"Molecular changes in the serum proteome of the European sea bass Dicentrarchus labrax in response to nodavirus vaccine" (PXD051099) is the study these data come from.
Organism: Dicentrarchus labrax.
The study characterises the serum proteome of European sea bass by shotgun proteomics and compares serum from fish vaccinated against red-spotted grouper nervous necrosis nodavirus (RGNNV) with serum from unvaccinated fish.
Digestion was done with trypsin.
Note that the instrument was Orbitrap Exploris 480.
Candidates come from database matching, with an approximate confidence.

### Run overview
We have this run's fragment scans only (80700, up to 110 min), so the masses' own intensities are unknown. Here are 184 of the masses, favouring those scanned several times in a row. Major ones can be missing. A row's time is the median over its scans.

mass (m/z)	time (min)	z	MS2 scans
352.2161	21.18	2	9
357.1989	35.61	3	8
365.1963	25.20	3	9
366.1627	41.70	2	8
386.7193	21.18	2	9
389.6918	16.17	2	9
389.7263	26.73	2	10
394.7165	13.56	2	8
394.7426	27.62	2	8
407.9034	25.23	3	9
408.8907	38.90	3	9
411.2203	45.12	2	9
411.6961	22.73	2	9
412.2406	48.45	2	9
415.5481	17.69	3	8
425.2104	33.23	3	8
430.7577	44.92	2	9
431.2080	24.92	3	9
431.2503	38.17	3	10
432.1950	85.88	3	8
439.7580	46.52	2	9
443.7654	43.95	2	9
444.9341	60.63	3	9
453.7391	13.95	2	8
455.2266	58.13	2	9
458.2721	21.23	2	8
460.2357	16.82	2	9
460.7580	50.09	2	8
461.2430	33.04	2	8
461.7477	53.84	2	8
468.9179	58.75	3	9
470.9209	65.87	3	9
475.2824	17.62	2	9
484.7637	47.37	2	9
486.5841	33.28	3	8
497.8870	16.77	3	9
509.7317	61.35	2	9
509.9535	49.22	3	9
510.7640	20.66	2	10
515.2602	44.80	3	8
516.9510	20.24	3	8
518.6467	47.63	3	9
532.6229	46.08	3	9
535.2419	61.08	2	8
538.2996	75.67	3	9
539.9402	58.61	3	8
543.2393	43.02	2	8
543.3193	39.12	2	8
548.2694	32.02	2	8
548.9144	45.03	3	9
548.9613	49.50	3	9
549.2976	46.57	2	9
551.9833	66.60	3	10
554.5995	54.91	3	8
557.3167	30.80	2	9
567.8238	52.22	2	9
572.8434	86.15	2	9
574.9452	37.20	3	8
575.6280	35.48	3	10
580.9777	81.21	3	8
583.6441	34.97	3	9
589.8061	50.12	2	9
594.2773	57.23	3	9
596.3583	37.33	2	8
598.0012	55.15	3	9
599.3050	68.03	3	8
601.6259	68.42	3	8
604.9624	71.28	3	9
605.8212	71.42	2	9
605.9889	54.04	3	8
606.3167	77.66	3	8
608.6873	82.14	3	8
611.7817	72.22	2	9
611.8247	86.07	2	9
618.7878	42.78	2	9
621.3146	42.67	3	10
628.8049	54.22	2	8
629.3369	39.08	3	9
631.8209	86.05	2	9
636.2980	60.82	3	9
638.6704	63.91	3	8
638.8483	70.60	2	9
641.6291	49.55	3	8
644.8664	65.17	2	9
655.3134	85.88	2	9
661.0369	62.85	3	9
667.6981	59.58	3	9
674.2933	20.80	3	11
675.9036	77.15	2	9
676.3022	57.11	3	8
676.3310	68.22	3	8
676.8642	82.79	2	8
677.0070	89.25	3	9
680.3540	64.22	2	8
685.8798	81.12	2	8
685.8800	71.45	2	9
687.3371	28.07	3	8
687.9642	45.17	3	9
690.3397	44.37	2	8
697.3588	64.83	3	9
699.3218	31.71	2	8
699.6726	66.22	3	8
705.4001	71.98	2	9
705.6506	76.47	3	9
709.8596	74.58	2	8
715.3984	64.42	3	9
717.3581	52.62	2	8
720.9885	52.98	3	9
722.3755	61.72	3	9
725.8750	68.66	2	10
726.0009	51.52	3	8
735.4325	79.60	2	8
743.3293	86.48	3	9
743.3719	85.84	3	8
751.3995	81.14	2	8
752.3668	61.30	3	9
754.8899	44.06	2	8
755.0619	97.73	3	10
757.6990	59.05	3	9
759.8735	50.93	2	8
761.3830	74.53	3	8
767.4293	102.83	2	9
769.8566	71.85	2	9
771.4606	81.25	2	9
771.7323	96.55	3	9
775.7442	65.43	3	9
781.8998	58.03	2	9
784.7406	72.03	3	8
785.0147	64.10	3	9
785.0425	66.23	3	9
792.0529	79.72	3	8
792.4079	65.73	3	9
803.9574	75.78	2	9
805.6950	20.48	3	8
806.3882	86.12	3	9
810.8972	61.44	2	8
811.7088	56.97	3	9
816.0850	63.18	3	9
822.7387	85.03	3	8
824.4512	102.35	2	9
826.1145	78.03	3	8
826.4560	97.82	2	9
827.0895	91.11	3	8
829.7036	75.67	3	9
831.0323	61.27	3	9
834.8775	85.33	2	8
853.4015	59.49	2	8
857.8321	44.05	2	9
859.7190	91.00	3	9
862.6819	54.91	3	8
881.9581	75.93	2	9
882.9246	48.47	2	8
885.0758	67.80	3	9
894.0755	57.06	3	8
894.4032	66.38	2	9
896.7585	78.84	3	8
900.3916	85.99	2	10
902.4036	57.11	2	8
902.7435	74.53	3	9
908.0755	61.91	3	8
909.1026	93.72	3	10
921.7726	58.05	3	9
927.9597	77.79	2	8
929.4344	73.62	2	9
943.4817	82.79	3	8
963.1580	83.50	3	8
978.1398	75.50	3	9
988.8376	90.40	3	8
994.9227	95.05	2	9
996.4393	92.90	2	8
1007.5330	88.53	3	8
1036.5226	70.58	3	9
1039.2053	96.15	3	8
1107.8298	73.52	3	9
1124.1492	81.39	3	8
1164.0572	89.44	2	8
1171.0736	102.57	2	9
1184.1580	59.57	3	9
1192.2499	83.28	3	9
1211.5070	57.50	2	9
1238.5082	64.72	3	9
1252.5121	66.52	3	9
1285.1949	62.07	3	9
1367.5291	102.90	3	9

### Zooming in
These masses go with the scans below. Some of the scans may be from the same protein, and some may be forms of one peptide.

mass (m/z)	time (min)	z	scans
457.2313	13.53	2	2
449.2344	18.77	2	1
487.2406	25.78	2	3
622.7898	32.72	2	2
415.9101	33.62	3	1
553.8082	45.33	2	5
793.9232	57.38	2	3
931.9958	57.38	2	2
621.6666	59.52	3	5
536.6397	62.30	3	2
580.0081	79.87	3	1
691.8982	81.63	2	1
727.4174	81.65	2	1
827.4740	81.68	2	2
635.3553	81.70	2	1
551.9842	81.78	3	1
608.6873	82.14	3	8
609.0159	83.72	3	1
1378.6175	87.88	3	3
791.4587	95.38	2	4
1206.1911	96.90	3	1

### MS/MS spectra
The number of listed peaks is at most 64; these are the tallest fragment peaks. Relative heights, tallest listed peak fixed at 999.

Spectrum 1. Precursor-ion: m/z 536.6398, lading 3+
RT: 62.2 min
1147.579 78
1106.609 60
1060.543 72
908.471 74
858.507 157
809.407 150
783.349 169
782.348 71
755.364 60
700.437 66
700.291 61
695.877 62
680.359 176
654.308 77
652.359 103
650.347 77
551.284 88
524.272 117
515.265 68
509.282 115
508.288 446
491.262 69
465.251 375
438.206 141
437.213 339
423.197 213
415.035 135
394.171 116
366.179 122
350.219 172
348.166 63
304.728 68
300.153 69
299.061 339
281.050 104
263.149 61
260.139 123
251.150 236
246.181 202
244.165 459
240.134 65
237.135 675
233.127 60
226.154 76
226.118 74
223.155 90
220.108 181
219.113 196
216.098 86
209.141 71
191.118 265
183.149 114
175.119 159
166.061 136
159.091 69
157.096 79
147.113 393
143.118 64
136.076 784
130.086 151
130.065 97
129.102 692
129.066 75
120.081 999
What each peak is:
136.076 Imm-Y
129.102 y1-H2O
147.113 y1
246.181 y2
680.359 y6
130.086 y1-NH3
809.407 y7
524.272 y4
908.471 y8
700.437 b6
233.127 a2
1106.609 y10
Candidates:
#1 YPLKVVVEGVYDVK, 0.99

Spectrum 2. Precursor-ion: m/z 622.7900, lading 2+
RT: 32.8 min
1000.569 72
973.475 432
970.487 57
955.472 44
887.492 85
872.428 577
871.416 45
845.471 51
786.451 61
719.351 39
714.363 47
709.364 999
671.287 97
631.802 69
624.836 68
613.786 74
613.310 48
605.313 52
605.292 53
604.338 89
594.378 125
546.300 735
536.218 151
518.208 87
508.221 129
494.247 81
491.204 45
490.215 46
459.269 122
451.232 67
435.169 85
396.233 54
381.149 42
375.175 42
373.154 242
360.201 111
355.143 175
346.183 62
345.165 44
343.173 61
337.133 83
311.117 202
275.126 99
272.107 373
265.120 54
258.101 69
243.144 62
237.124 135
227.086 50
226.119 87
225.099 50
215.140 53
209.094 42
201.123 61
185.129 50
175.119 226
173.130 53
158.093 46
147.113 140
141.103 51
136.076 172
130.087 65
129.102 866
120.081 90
What each peak is:
709.364 y6
546.300 y5
872.428 y7
973.475 y8
272.107 b2
373.154 b3
175.119 y1
355.143 b3-H2O
136.076 Imm-Y
536.218 b4
237.124 internal TY-CO
508.221 a4
459.269 y4
360.201 y3
518.208 b4-H2O
613.786 p-H2O(2+)
346.183 y6-H2O(2+)
343.173 y3-NH3
265.120 internal TY
158.093 y1-NH3
955.472 y8-H2O
Candidates:
#1 C[+39.9949]KTYYSVNAR, 0.75

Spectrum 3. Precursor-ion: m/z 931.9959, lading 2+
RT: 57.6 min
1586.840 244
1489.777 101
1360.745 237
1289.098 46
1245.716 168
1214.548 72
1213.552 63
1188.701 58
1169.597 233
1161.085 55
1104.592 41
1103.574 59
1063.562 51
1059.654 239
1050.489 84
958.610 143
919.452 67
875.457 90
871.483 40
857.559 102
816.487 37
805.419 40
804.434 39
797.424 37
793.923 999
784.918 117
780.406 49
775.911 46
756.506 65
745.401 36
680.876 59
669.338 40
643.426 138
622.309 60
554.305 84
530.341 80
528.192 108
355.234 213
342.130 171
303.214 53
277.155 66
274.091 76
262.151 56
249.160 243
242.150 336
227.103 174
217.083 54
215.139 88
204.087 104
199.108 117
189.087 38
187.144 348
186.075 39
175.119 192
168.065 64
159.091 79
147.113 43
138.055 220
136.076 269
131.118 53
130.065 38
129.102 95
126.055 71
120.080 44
What each peak is:
793.923 y14(2+)
187.144 internal TI-CO
136.076 Imm-Y
1586.840 y14
249.160 a2
1059.654 y9
1360.745 y12
175.119 y1
227.103 internal PE
342.130 internal PED
1245.716 y11
958.610 y8
643.426 y5
199.108 internal PE-CO
784.918 y14-H2O(2+)
528.192 internal PEDGE
857.559 y7
1489.777 y13
875.457 y15(2+)
215.139 internal TI
530.341 y4
277.155 b2
756.506 y6
680.876 y12(2+)
1188.701 y10
303.214 y2
745.401 y13(2+)
Candidates:
#1 LYPEDGETTTILNIKR, 0.99

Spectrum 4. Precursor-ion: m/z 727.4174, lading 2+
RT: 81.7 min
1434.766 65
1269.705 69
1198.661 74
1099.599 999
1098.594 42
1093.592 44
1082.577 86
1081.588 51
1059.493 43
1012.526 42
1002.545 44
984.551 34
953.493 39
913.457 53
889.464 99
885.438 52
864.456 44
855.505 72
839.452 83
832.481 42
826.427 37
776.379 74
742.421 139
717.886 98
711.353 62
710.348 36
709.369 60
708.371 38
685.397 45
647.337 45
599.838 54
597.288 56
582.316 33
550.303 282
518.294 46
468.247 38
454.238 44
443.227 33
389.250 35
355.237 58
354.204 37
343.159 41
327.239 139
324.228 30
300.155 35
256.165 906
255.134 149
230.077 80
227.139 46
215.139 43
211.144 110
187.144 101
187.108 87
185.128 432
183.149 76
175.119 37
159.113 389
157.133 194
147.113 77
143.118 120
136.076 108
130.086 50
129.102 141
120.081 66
What each peak is:
1099.599 y9
256.165 b3
185.128 b2
550.303 y9(2+)
157.133 a2
129.102 y1-H2O
327.239 a4
211.144 internal PL
889.464 y7
1082.577 y9-NH3
147.113 y1
183.149 internal PL-CO
776.379 y6
1198.661 y10
1269.705 y11
711.353 internal PLLEEE
355.237 b4
599.838 y10(2+)
1081.588 y9-H2O
130.086 y1-NH3
518.294 y4
647.337 y5
1002.545 y8
389.250 y3
582.316 internal PLLEE
324.228 internal PLL
Candidates:
#1 ALAVPLLEEEKNK, 0.99

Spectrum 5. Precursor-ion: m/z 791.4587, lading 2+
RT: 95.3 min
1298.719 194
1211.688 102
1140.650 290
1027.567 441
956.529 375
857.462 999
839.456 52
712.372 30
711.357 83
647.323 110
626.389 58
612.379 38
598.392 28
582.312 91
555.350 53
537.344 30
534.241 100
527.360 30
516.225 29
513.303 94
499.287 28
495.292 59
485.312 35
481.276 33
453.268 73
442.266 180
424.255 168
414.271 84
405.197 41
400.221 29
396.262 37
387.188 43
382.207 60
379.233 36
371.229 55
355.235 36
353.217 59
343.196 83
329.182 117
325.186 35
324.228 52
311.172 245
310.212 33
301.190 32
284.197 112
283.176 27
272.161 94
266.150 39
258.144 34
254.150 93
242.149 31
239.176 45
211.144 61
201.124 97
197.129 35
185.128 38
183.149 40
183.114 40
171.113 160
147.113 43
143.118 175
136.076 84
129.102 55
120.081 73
What each peak is:
857.462 y7
1027.567 y9
956.529 y8
1140.650 y10
1298.719 y12
442.266 b5
143.118 a2
424.255 b5-H2O
171.113 b2
284.197 b3
647.323 y5
1211.688 y11
534.241 y4
201.124 internal IS
272.161 internal ISA
254.150 internal ISA-H2O
582.312 internal PLLEE
414.271 a5
711.357 internal PLLEEE
343.196 internal SALA
453.268 internal PLLE
211.144 internal PL
353.217 b4-H2O
626.389 b7
129.102 y1-H2O
371.229 b4
555.350 b6
839.456 y7-H2O
324.228 internal PLL
147.113 y1
387.188 y3-H2O
405.197 y3
183.149 internal PL-CO
183.114 internal IS-H2O
185.128 internal AL
355.235 internal ALAV
197.129 internal VP
258.144 y2-H2O
310.212 internal VPL
537.344 b6-H2O
516.225 y4-H2O
598.392 a7
Candidates:
#1 GIISALAVPLLEEEK, 0.99

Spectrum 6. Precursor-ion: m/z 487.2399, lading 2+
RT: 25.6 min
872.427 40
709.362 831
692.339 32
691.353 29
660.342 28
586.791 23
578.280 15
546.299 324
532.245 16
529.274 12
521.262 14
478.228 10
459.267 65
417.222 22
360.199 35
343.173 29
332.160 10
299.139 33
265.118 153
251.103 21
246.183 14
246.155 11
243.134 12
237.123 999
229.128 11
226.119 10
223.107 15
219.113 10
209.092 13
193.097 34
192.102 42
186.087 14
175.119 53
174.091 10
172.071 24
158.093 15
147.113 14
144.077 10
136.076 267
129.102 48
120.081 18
What each peak is:
237.123 a2
709.362 y6
546.299 y5
136.076 Imm-Y
265.118 b2
459.267 y4
175.119 y1
872.427 y7
360.199 y3
692.339 y6-NH3
691.353 y6-H2O
343.173 y3-NH3
251.103 internal YS
158.093 y1-NH3
223.107 internal YS-CO
186.087 internal NA
529.274 y5-NH3
229.128 y2-NH3
246.155 y2
Candidates:
#1 TYYSVNAR, 0.99

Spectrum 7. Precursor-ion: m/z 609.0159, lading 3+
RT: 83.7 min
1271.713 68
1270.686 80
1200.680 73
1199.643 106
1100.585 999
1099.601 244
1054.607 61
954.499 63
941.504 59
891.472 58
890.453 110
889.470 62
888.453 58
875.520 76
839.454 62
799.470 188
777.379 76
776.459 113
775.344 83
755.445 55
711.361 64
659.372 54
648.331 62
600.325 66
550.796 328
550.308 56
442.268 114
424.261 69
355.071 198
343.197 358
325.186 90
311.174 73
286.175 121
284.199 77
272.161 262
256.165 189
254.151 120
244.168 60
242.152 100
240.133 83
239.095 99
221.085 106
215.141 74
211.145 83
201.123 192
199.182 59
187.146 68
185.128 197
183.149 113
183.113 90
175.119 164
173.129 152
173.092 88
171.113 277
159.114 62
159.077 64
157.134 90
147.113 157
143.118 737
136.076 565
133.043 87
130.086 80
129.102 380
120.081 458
Relative to scan 5, this peptide measures about 243.12 Da heavier. Recurring here: scan 5's b2, b3, b5 and y1. Shifted by that mass: that scan's y3 to 648.331 (y5 here), y5 to 890.453 (y7 here), y7 to 1100.585 (y9 here), y8 to 1199.643 (y10 here), y9 to 1270.686 (y11 here).
What each peak is:
1100.585 y9
143.118 a2
129.102 y1-H2O
343.197 internal SALA
550.796 y9(2+)
171.113 b2
272.161 internal ISA
256.165 internal ALA
147.113 y1
254.151 internal ISA-H2O
442.268 b5
890.453 y7
1199.643 y10
1270.686 y11
130.086 y1-NH3
284.199 b3
875.520 y16-H2O(2+)
424.261 b5-H2O
600.325 y10(2+)
711.361 internal PLLEEE
648.331 y5
Candidates:
#1 GIISALAVPLLEEEKN[+0.9840]K, 0.95

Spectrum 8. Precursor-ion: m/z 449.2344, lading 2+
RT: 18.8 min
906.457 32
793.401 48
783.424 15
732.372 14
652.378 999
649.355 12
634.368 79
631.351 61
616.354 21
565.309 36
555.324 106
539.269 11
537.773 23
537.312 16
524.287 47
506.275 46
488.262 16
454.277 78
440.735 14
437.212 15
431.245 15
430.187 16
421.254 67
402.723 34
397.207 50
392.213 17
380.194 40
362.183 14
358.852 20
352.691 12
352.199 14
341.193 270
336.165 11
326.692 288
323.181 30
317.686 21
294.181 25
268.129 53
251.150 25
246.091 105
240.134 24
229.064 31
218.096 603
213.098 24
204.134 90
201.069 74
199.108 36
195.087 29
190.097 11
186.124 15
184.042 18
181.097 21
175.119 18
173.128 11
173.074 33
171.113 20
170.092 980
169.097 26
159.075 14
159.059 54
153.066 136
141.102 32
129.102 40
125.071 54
What each peak is:
652.378 y6
218.096 a2
326.692 y6(2+)
341.193 y3
555.324 y5
246.091 b2
204.134 y2
634.368 y6-H2O
454.277 y4
506.275 internal PTIHG
129.102 y1-H2O
199.108 internal PT
229.064 b2-NH3
323.181 y3-H2O
195.087 internal HG
251.150 internal IH
317.686 y6-H2O(2+)
181.097 internal PT-H2O
171.113 internal PT-CO
392.213 y7(2+)
537.312 y5-H2O
783.424 y7
186.124 y2-H2O
352.199 internal TIH
539.269 b5-H2O
Candidates:
#1 NMPTIHGK, 0.99

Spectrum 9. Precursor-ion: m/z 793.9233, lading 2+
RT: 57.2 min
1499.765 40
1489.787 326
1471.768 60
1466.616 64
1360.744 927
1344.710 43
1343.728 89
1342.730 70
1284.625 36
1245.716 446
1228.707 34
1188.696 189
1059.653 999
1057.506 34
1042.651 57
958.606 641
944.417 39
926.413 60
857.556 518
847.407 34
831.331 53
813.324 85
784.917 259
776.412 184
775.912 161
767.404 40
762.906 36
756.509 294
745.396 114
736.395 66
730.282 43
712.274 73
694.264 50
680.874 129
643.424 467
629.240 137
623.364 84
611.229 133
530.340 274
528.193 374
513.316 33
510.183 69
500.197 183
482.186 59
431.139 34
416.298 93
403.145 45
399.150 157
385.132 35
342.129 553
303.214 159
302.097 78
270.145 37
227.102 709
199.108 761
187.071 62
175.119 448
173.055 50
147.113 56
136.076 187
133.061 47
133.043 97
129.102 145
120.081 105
Against scan 3, this peptide measures about 276.15 Da lighter. The peaks in common include scan 3's y8, y9, y10, y11, y12, y12(2+), y13 and y13(2+).
What each peak is:
1059.653 y9
1360.744 y12
199.108 a2
227.102 b2
958.606 y8
342.129 b3
857.556 y7
643.424 y5
175.119 y1
1245.716 y11
528.193 b5
1489.787 y13
756.509 y6
530.340 y4
784.917 p-H2O(2+)
1188.696 y10
500.197 a5
303.214 y2
399.150 b4
629.240 b6
611.229 b6-H2O
680.874 y12(2+)
745.396 y13(2+)
416.298 y3
1343.728 y12-H2O iso1
813.324 b8-H2O
623.364 y11(2+)
302.097 internal EDG
712.274 b7-H2O
1342.730 y12-H2O
510.183 b5-H2O
736.395 y13-H2O(2+)
187.071 internal GE
926.413 b9-H2O
1471.768 y13-H2O
831.331 b8
173.055 internal DG
403.145 internal DGET
730.282 b7
944.417 b9
1284.625 b12
431.139 internal EDGE
1057.506 b10
513.316 y4-NH3
Candidates:
#1 PEDGETTTILNIKR, 0.99

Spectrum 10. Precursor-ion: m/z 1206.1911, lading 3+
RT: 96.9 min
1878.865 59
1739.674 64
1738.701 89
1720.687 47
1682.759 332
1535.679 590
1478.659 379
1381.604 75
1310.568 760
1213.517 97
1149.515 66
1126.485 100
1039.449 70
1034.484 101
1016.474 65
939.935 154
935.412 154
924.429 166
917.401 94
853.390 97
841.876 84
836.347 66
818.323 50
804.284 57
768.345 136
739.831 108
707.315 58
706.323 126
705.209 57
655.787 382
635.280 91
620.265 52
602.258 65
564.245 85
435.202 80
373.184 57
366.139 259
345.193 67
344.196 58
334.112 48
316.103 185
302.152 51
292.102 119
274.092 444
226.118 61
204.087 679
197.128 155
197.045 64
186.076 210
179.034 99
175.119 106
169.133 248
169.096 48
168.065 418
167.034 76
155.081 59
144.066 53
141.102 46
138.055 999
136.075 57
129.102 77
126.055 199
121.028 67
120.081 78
What each peak is:
1310.568 y12
1535.679 y15
655.787 y12(2+)
1478.659 y14
1682.759 y16
169.133 internal PV-CO
924.429 y8
197.128 internal PV
935.412 b9
939.935 y18(2+)
768.345 y15(2+)
706.323 y6
739.831 y14(2+)
175.119 y1
1034.484 b10
1126.485 y10
1213.517 y11
853.390 y7
917.401 b9-H2O
635.280 y5
1738.701 b17
564.245 y4
841.876 y16(2+)
435.202 y3
120.081 Imm-F
1381.604 y13
1039.449 y9
836.347 b8
1149.515 b11
602.258 b6-H2O
1016.474 b10-H2O
226.118 internal GPA
155.081 internal GP
1878.865 y18
707.315 b7
344.196 internal PVF
620.265 b6
302.152 internal FGP
818.323 b8-H2O
169.096 internal PA
1720.687 b17-H2O
141.102 internal PA-CO
Candidates:
#1 TTGC[+57.0215]SLSEVVDMDGDGNPVFGPAPSSDAFAAEMER, 0.99

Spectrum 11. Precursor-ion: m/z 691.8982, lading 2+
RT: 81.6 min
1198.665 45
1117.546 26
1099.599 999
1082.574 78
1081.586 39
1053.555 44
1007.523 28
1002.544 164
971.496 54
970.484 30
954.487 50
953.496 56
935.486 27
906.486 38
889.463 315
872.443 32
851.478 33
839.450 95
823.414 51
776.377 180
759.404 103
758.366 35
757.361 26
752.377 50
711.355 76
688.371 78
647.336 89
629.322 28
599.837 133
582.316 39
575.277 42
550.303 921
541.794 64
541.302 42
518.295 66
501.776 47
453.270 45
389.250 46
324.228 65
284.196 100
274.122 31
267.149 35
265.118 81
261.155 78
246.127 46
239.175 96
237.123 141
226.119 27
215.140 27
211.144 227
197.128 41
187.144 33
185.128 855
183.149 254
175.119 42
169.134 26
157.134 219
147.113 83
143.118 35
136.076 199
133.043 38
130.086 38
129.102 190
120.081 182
Relative to scan 4, the neutral mass is about 71.04 Da lighter. The peaks in common include that scan's y5, y6, y7, y8, y9, y9(2+), y10 and y10(2+). Moved by the same mass: that scan's b3 to 185.128 (b2 here), b4 to 284.196 (b3 here).
What each peak is:
1099.599 y9
550.303 y9(2+)
185.128 b2
889.463 y7
183.149 internal PL-CO
211.144 internal PL
157.134 a2
129.102 y1-H2O
776.377 y6
1002.544 y8
599.837 y10(2+)
284.196 b3
647.336 y5
147.113 y1
261.155 y2
1082.574 y9-NH3
711.355 internal PLLEEE
518.295 y4
324.228 internal PLL
541.794 y9-NH3(2+)
501.776 y8(2+)
389.250 y3
1198.665 y10
453.270 internal PLLE
541.302 y9-H2O(2+)
197.128 internal VP
582.316 internal PLLEE
1081.586 y9-H2O
130.086 y1-NH3
758.366 y6-H2O
872.443 y7-NH3
629.322 y5-H2O
169.134 internal VP-CO
Candidates:
#1 LAVPLLEEEKNK, 0.99

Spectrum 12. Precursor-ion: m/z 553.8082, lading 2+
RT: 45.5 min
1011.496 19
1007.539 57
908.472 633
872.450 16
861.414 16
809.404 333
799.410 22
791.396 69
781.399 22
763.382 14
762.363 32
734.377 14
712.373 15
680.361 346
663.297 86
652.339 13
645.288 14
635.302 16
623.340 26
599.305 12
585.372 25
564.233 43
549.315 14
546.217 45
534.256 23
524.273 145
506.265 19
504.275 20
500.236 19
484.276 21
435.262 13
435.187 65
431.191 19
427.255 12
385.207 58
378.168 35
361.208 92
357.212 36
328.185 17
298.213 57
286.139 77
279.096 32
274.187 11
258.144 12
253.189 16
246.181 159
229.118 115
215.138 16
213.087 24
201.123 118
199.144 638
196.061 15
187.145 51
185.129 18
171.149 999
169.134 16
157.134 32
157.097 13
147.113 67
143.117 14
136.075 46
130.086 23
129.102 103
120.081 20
Against scan 1, this peptide measures about 501.30 Da lighter. Recurring here: scan 1's y1, y2, y4, y6, y7 and y8. Shifted by that mass: that scan's b6 to 199.144 (b2 here).
What each peak is:
171.149 a2
199.144 b2
908.472 y8
680.361 y6
809.404 y7
246.181 y2
524.273 y4
201.123 internal VE-CO
229.118 internal VE
129.102 y1-H2O
361.208 y3
286.139 internal VEG
791.396 y7-H2O
147.113 y1
435.187 internal GVYD
385.207 internal VVEG
298.213 b3
1007.539 y9
136.075 Imm-Y
378.168 internal VYD
279.096 internal YD
623.340 y5
130.086 y1-NH3
484.276 b5
504.275 y9(2+)
506.265 y4-H2O
328.185 internal VVE
157.097 internal GV
427.255 b4
Candidates:
#1 VVVEGVYDVK, 0.99

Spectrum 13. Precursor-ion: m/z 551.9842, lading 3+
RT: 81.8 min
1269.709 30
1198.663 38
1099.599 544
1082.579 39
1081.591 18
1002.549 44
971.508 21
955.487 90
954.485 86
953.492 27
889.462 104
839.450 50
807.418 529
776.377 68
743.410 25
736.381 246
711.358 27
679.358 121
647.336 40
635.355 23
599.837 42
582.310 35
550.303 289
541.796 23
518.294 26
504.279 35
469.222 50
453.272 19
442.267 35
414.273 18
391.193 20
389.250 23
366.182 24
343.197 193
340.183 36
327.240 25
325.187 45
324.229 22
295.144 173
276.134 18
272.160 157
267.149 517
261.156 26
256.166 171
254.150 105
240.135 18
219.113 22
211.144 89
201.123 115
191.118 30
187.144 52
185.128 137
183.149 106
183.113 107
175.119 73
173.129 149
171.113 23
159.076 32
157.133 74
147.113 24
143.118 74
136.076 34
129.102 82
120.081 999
Compared with scan 4, the neutral mass is about 200.11 Da heavier. Recurring here: scan 4's y6, y7, y8, y9, y9(2+), y10, y10(2+) and y11.
What each peak is:
1099.599 y9
550.303 y9(2+)
343.197 internal SALA
256.166 internal ALA
272.160 b3
173.129 a2
201.123 b2
183.113 b2-H2O
254.150 b3-H2O
889.462 y7
129.102 y1-H2O
776.377 y6
1002.549 y8
599.837 y10(2+)
647.336 y5
1082.579 y9-NH3
1198.663 y10
582.310 internal PLLEE
1269.709 y11
711.358 internal PLLEEE
518.294 y4
261.156 y2
147.113 y1
389.250 y3
635.355 y11(2+)
324.229 internal PLL
453.272 internal PLLE
1081.591 y9-H2O
Candidates:
#1 ISALAVPLLEEEKNK, 0.99

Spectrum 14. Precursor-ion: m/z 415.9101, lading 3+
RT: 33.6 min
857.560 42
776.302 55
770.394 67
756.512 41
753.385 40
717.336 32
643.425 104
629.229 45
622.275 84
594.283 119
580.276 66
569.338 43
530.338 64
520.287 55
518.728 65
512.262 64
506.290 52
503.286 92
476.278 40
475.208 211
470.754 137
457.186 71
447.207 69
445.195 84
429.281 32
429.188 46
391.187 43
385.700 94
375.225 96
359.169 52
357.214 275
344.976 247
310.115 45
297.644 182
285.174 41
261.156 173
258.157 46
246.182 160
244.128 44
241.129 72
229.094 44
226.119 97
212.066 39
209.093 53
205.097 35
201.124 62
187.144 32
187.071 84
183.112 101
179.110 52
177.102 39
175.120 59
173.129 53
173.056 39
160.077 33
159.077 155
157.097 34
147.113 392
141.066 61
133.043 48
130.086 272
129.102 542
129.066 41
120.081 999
Relative to scan 9, this peptide measures about 341.12 Da lighter. The peaks in common include that scan's y1, y4, y5, y6 and y7. Moved by the same mass: that scan's b5 to 187.071 (b2 here).
What each peak is:
159.077 a2
643.425 y5
187.071 b2
530.338 y4
175.120 y1
857.560 y7
756.512 y6
429.281 y7(2+)
Candidates:
#1 GETTTILNIKR, 0.80

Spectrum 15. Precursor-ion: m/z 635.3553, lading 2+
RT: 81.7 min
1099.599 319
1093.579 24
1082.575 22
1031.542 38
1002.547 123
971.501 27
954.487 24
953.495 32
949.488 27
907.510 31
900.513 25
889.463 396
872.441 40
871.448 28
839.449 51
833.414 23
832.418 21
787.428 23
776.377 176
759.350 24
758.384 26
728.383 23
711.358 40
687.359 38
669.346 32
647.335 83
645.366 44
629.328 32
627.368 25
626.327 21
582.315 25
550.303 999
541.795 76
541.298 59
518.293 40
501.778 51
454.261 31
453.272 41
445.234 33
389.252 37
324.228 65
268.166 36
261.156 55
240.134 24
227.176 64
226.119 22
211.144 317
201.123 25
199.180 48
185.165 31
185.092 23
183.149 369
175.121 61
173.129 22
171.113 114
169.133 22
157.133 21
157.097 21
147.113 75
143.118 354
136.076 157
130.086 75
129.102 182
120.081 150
Compared with scan 11, this peptide measures about 113.09 Da lighter. The peaks in common include that scan's y4, y5, y6, y7, y8, y8(2+), y9 and y9(2+). Moved by the same mass: that scan's b3 to 171.113 (b2 here).
What each peak is:
550.303 y9(2+)
889.463 y7
183.149 internal PL-CO
143.118 a2
1099.599 y9
211.144 internal PL
129.102 y1-H2O
776.377 y6
1002.547 y8
171.113 b2
647.335 y5
541.795 y9-NH3(2+)
147.113 y1
130.086 y1-NH3
324.228 internal PLL
227.176 internal LL
541.298 y9-H2O(2+)
261.156 y2
501.778 y8(2+)
199.180 internal LL-CO
453.272 internal PLLE
518.293 y4
711.358 internal PLLEEE
872.441 y7-NH3
389.252 y3
268.166 b3
445.234 y7(2+)
629.328 y5-H2O
871.448 y7-H2O
582.315 internal PLLEE
759.350 y6-NH3
1082.575 y9-NH3
Candidates:
#1 AVPLLEEEKNK, 0.99

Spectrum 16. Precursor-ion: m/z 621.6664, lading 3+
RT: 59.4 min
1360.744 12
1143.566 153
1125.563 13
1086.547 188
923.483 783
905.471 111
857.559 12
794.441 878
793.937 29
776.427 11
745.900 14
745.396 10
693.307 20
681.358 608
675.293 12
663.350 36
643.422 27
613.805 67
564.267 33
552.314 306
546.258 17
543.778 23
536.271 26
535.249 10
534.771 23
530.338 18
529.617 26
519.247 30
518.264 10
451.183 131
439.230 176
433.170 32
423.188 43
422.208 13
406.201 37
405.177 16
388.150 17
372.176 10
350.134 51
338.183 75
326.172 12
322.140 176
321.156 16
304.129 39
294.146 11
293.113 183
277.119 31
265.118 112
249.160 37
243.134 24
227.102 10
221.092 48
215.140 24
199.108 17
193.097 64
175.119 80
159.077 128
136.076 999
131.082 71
Same neutral mass as scan 3, in a different charge state, but 2 min later. The peaks in common include scan 3's y1, y4, y5, y7, y12, y13(2+) and y14(2+).
What each peak is:
136.076 Imm-Y
175.119 y1
249.160 a2
793.937 y14(2+)
643.422 y5
529.617 y14(3+)
530.338 y4
745.900 y13(2+) iso1
857.559 y7
1360.744 y12
675.293 b6
745.396 y13(2+)
Candidates:
#1 LYPEDGETTTILNIKR, 0.99

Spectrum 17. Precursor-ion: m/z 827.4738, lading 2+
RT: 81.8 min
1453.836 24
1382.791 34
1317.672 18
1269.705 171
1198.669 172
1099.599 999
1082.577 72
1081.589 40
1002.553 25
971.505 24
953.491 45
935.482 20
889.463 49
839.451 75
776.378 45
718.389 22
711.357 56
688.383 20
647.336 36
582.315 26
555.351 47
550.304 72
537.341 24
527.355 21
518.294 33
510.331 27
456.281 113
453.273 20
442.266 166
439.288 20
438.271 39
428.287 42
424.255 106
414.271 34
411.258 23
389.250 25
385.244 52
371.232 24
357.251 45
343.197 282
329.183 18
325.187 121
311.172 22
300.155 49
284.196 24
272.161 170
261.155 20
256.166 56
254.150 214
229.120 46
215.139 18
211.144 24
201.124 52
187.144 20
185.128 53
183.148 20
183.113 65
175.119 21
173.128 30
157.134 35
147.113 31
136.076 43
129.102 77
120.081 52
The same neutral mass as scan 13, in a different charge state and at about the same time. Shared peaks include that scan's y5, y6, y7, y8, y9, y9(2+), y10 and y11.
What each peak is:
1099.599 y9
343.197 internal SALA
254.150 b3-H2O
1198.669 y10
1269.705 y11
272.161 b3
456.281 b5
129.102 y1-H2O
1082.577 y9-NH3
550.304 y9(2+)
183.113 b2-H2O
711.357 internal PLLEEE
256.166 internal ALA
185.128 internal AL
201.124 b2
385.244 b4
889.463 y7
555.351 b6
357.251 a4
776.378 y6
428.287 a5
1081.589 y9-H2O
438.271 b5-H2O
647.336 y5
157.134 internal AL-CO
1382.791 y12
518.294 y4
147.113 y1
173.128 a2
582.315 internal PLLEE
389.250 y3
1002.553 y8
284.196 internal LAV
537.341 b6-H2O
211.144 internal PL
1453.836 y13
527.355 a6
261.155 y2
183.148 internal PL-CO
453.273 internal PLLE
Candidates:
#1 ISALAVPLLEEEKNK, 0.99

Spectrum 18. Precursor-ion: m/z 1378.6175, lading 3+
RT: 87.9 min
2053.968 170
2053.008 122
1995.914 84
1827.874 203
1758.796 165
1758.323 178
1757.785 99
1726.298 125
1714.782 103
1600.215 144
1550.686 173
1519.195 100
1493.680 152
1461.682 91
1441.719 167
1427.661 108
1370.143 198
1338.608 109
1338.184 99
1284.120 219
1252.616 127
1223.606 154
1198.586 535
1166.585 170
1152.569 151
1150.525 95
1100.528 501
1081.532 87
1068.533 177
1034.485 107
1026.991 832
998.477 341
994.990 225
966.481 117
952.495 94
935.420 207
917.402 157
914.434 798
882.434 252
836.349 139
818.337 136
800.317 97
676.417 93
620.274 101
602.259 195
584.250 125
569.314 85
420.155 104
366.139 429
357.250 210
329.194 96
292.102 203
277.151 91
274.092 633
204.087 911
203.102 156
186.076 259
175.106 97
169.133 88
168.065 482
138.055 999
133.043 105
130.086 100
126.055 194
Relative to scan 10, the neutral mass is about 517.28 Da heavier. The peaks in common include scan 10's b6, b8, b9 and b10. Moved by the same mass: that scan's y3 to 952.495 (y7 here), y4 to 1081.532 (y8 here), y5 to 1152.569 (y9 here), y6 to 1223.606 (y10 here), y8 to 1441.719 (y12 here).
What each peak is:
1026.991 y19(2+)
914.434 y16(2+)
1198.586 y22(2+)
1100.528 y20(2+)
998.477 y18(2+)
882.434 y16-CH4SO(2+)
994.990 y19-CH4SO(2+)
1284.120 y24(2+)
357.250 y3
935.420 b9
1827.874 y16
1370.143 y26(2+)
602.259 b6-H2O
1068.533 y20-CH4SO(2+)
1550.686 y29(2+)
1166.585 y22-CH4SO(2+)
1441.719 y12
917.402 b9-H2O
203.102 b2
1223.606 y10
1152.569 y9
1600.215 y30(2+)
836.349 b8
818.337 b8-H2O
2053.008 y19
966.481 y18-CH4SO(2+)
1427.661 y27(2+)
1034.485 b10
133.043 Imm-C(cam)
420.155 b4
620.274 b6
130.086 y1-NH3
1757.785 y33(2+)
175.106 a2
952.495 y7
676.417 y5
1081.532 y8
569.314 internal PVFGPA
Candidates:
#1 TTGC[+57.0215]SLSEVVDMDGDGNPVFGPAPSSDAFAAEM[+15.9949]ERYPLK, 0.99

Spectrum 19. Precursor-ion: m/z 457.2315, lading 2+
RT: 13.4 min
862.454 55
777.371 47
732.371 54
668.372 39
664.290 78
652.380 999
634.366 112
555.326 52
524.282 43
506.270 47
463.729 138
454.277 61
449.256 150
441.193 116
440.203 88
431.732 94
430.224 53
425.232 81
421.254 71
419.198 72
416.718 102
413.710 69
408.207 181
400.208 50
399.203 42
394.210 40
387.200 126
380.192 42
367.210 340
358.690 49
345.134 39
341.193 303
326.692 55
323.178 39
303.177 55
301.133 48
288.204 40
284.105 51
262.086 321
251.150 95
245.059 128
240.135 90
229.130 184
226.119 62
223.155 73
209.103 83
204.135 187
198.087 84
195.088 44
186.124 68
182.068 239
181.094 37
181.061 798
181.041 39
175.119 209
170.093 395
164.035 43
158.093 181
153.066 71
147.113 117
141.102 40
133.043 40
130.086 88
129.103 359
Relative to scan 8, the neutral mass is about 15.99 Da heavier. The peaks in common include scan 8's y2, y3, y4, y5, y6 and y6(2+). Shifted by that mass, divided by the ion's charge: that scan's b2 to 262.086, y7(2+) to 400.208.
What each peak is:
652.380 y6
129.103 y1-H2O
262.086 b2
341.193 y3
204.135 y2
245.059 b2-NH3
147.113 y1
634.366 y6-H2O
130.086 y1-NH3
198.087 b2-CH4SO
425.232 p-CH4SO(2+)
186.124 y2-H2O
454.277 y4
326.692 y6(2+)
555.326 y5
400.208 y7(2+)
506.270 internal PTIHG
Candidates:
#1 NM[+15.9949]PTIHGK, 0.99

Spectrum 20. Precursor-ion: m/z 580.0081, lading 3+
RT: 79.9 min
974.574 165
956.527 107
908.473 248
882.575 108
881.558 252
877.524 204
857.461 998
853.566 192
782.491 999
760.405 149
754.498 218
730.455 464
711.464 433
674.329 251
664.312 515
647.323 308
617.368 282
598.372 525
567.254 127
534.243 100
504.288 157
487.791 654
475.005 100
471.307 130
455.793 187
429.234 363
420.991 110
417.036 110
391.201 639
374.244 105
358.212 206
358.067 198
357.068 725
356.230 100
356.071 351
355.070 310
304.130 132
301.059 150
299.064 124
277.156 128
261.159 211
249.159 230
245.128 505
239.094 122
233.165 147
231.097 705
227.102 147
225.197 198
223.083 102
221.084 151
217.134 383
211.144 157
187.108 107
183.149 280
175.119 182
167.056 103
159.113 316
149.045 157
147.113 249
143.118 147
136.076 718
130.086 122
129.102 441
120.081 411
Against scan 5, this peptide measures about 156.10 Da heavier. The peaks in common include scan 5's y1, y4, y5, y7 and y8. Shifted by that mass: scan 5's b5 to 598.372 (b6 here), b6 to 711.464 (b7 here), b7 to 782.491 (b8 here).
What each peak is:
782.491 b8
857.461 y7
598.372 b6
129.102 y1-H2O
711.464 b7
429.234 y7(2+)
647.323 y5
881.558 b9
147.113 y1
754.498 a8
853.566 a9
760.405 y6
130.086 y1-NH3
956.527 y8
534.243 y4
356.230 b7(2+)
Candidates:
#1 RGIISALAVPLLEEEK, 0.99

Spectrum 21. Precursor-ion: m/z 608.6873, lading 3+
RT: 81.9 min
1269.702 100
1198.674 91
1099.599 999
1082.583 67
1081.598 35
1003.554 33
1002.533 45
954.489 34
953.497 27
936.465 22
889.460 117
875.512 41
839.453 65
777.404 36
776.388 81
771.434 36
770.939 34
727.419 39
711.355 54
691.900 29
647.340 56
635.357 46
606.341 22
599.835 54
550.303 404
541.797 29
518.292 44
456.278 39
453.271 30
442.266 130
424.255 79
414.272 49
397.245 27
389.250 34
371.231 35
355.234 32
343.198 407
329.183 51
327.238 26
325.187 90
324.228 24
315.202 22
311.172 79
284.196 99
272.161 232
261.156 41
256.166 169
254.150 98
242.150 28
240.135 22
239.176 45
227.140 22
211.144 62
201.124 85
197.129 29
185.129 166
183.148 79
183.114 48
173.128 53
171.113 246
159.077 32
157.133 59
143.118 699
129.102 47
Relative to scan 7, the neutral mass is about 0.99 Da lighter. Recurring here: scan 7's b2, b3 and b5. Shifted by that mass, divided by the ion's charge: that scan's y5 to 647.340, y7 to 889.460, y9 to 1099.599, y9(2+) to 550.303, y10 to 1198.674.
What each peak is:
1099.599 y9
143.118 a2
343.198 internal SALA
550.303 y9(2+)
171.113 b2
272.161 internal ISA
256.166 internal ALA
185.129 internal AL
442.266 b5
889.460 y7
1269.702 y11
284.196 b3
254.150 internal ISA-H2O
1198.674 y10
201.124 internal IS
776.388 y6
424.255 b5-H2O
183.148 internal PL-CO
1082.583 y9-NH3
211.144 internal PL
157.133 internal AL-CO
647.340 y5
711.355 internal PLLEEE
599.835 y10(2+)
173.128 internal IS-CO
414.272 a5
183.114 internal IS-H2O
129.102 y1-H2O
635.357 y11(2+)
1002.533 y8
518.292 y4
261.156 y2
875.512 y16-NH3(2+)
727.419 y13(2+)
771.434 y14(2+) iso1
371.231 b4
1081.598 y9-H2O
770.939 y14(2+)
389.250 y3
159.077 internal SA
355.234 internal ALAV
453.271 internal PLLE
541.797 y9-NH3(2+)
691.900 y12(2+)
197.129 internal VP
324.228 internal PLL
Candidates:
#1 GIISALAVPLLEEEKNK, 0.99

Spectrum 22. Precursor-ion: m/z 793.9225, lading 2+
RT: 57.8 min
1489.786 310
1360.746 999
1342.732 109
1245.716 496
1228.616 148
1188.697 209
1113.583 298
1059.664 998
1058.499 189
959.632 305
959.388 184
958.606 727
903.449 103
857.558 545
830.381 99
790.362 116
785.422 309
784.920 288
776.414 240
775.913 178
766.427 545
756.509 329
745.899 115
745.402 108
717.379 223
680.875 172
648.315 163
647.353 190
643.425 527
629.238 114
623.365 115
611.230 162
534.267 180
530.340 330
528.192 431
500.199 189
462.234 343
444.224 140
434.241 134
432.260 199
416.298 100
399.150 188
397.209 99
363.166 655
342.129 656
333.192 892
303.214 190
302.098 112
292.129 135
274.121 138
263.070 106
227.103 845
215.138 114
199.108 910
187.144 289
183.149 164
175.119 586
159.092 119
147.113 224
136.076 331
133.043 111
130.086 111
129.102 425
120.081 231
The same precursor as scan 9. Shared peaks include scan 9's y8, y10, y11, y11(2+), y12, y12(2+), y13 and y13(2+).
What each peak is:
1360.746 y12
199.108 a2
227.103 b2
958.606 y8
342.129 b3
175.119 y1
857.558 y7
643.425 y5
1245.716 y11
528.192 b5
530.340 y4
756.509 y6
1489.786 y13
785.422 p-H2O(2+) iso1
187.144 internal TI-CO
784.920 p-H2O(2+)
1188.697 y10
303.214 y2
500.199 a5
399.150 b4
680.875 y12(2+)
611.230 b6-H2O
623.365 y11(2+)
745.899 y13(2+) iso1
215.138 internal TI
629.238 b6
302.098 internal EDG
1342.732 y12-H2O
745.402 y13(2+)
416.298 y3
Candidates:
#1 PEDGETTTILNIKR, 0.99

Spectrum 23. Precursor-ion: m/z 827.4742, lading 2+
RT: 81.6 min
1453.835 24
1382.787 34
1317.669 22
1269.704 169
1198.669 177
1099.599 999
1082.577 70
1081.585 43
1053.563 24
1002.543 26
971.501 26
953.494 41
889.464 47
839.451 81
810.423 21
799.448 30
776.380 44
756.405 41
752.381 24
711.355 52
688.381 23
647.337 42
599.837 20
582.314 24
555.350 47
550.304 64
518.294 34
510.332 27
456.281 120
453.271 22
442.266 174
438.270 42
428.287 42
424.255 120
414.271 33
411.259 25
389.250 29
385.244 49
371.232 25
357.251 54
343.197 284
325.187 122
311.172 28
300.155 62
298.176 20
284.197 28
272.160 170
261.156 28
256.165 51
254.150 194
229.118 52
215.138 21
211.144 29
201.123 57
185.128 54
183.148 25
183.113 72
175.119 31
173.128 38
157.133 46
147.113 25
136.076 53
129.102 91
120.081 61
Same precursor as scan 17 and at about the same time. The peaks in common include that scan's y7, y8, y9, y9(2+), y10, y11, y12 and y13.
What each peak is:
1099.599 y9
343.197 internal SALA
254.150 b3-H2O
1198.669 y10
272.160 b3
1269.704 y11
456.281 b5
129.102 y1-H2O
183.113 b2-H2O
1082.577 y9-NH3
550.304 y9(2+)
201.123 b2
185.128 internal AL
357.251 a4
711.355 internal PLLEEE
256.165 internal ALA
385.244 b4
889.464 y7
555.350 b6
157.133 internal AL-CO
776.380 y6
1081.585 y9-H2O
428.287 a5
438.270 b5-H2O
647.337 y5
173.128 a2
518.294 y4
1382.787 y12
211.144 internal PL
389.250 y3
261.156 y2
284.197 internal LAV
1002.543 y8
147.113 y1
183.148 internal PL-CO
1453.835 y13
582.314 internal PLLEE
453.271 internal PLLE
599.837 y10(2+)
Candidates:
#1 ISALAVPLLEEEKNK, 0.99

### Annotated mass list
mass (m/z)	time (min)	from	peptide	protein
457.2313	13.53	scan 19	NM[+15.9949]PTIHGK	apobb.1
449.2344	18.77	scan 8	NMPTIHGK	apobb.1
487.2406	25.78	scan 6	TYYSVNAR	apobb.1
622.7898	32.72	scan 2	C[+39.9949]KTYYSVNAR (uncertain)	apobb.1, if the peptide is right
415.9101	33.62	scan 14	GETTTILNIKR (uncertain)	apobb.1, if the peptide is right
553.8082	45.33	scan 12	VVVEGVYDVK	apobb.1
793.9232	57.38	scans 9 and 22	PEDGETTTILNIKR	apobb.1
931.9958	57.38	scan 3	LYPEDGETTTILNIKR	apobb.1
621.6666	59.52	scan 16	LYPEDGETTTILNIKR	apobb.1
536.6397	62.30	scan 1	YPLKVVVEGVYDVK	apobb.1
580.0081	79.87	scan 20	RGIISALAVPLLEEEK	apobb.1
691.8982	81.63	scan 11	LAVPLLEEEKNK	apobb.1
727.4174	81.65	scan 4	ALAVPLLEEEKNK	apobb.1
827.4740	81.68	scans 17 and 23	ISALAVPLLEEEKNK	apobb.1
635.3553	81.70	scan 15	AVPLLEEEKNK	apobb.1
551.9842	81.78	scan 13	ISALAVPLLEEEKNK	apobb.1
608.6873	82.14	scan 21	GIISALAVPLLEEEKNK	apobb.1
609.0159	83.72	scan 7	GIISALAVPLLEEEKN[+0.9840]K	apobb.1
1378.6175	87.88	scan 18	TTGC[+57.0215]SLSEVVDMDGDGNPVFGPAPSSDAFAAEM[+15.9949]ERYPLK	apobb.1
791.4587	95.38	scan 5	GIISALAVPLLEEEK	apobb.1
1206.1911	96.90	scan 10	TTGC[+57.0215]SLSEVVDMDGDGNPVFGPAPSSDAFAAEMER	apobb.1

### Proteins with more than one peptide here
- Scans 1, 3, 4, 5, 6, 7, 8, 9, 10, 11, 12, 13, 15, 16, 17, 18, 19, 20, 21, 22 and 23: 15 peptides of Vitellogenin domain-containing protein (apobb.1, A0A8C4GX89). These scans cover residues 82-171 and 174-181 of its 3807 residues. Scans 2 and 14 may belong here too.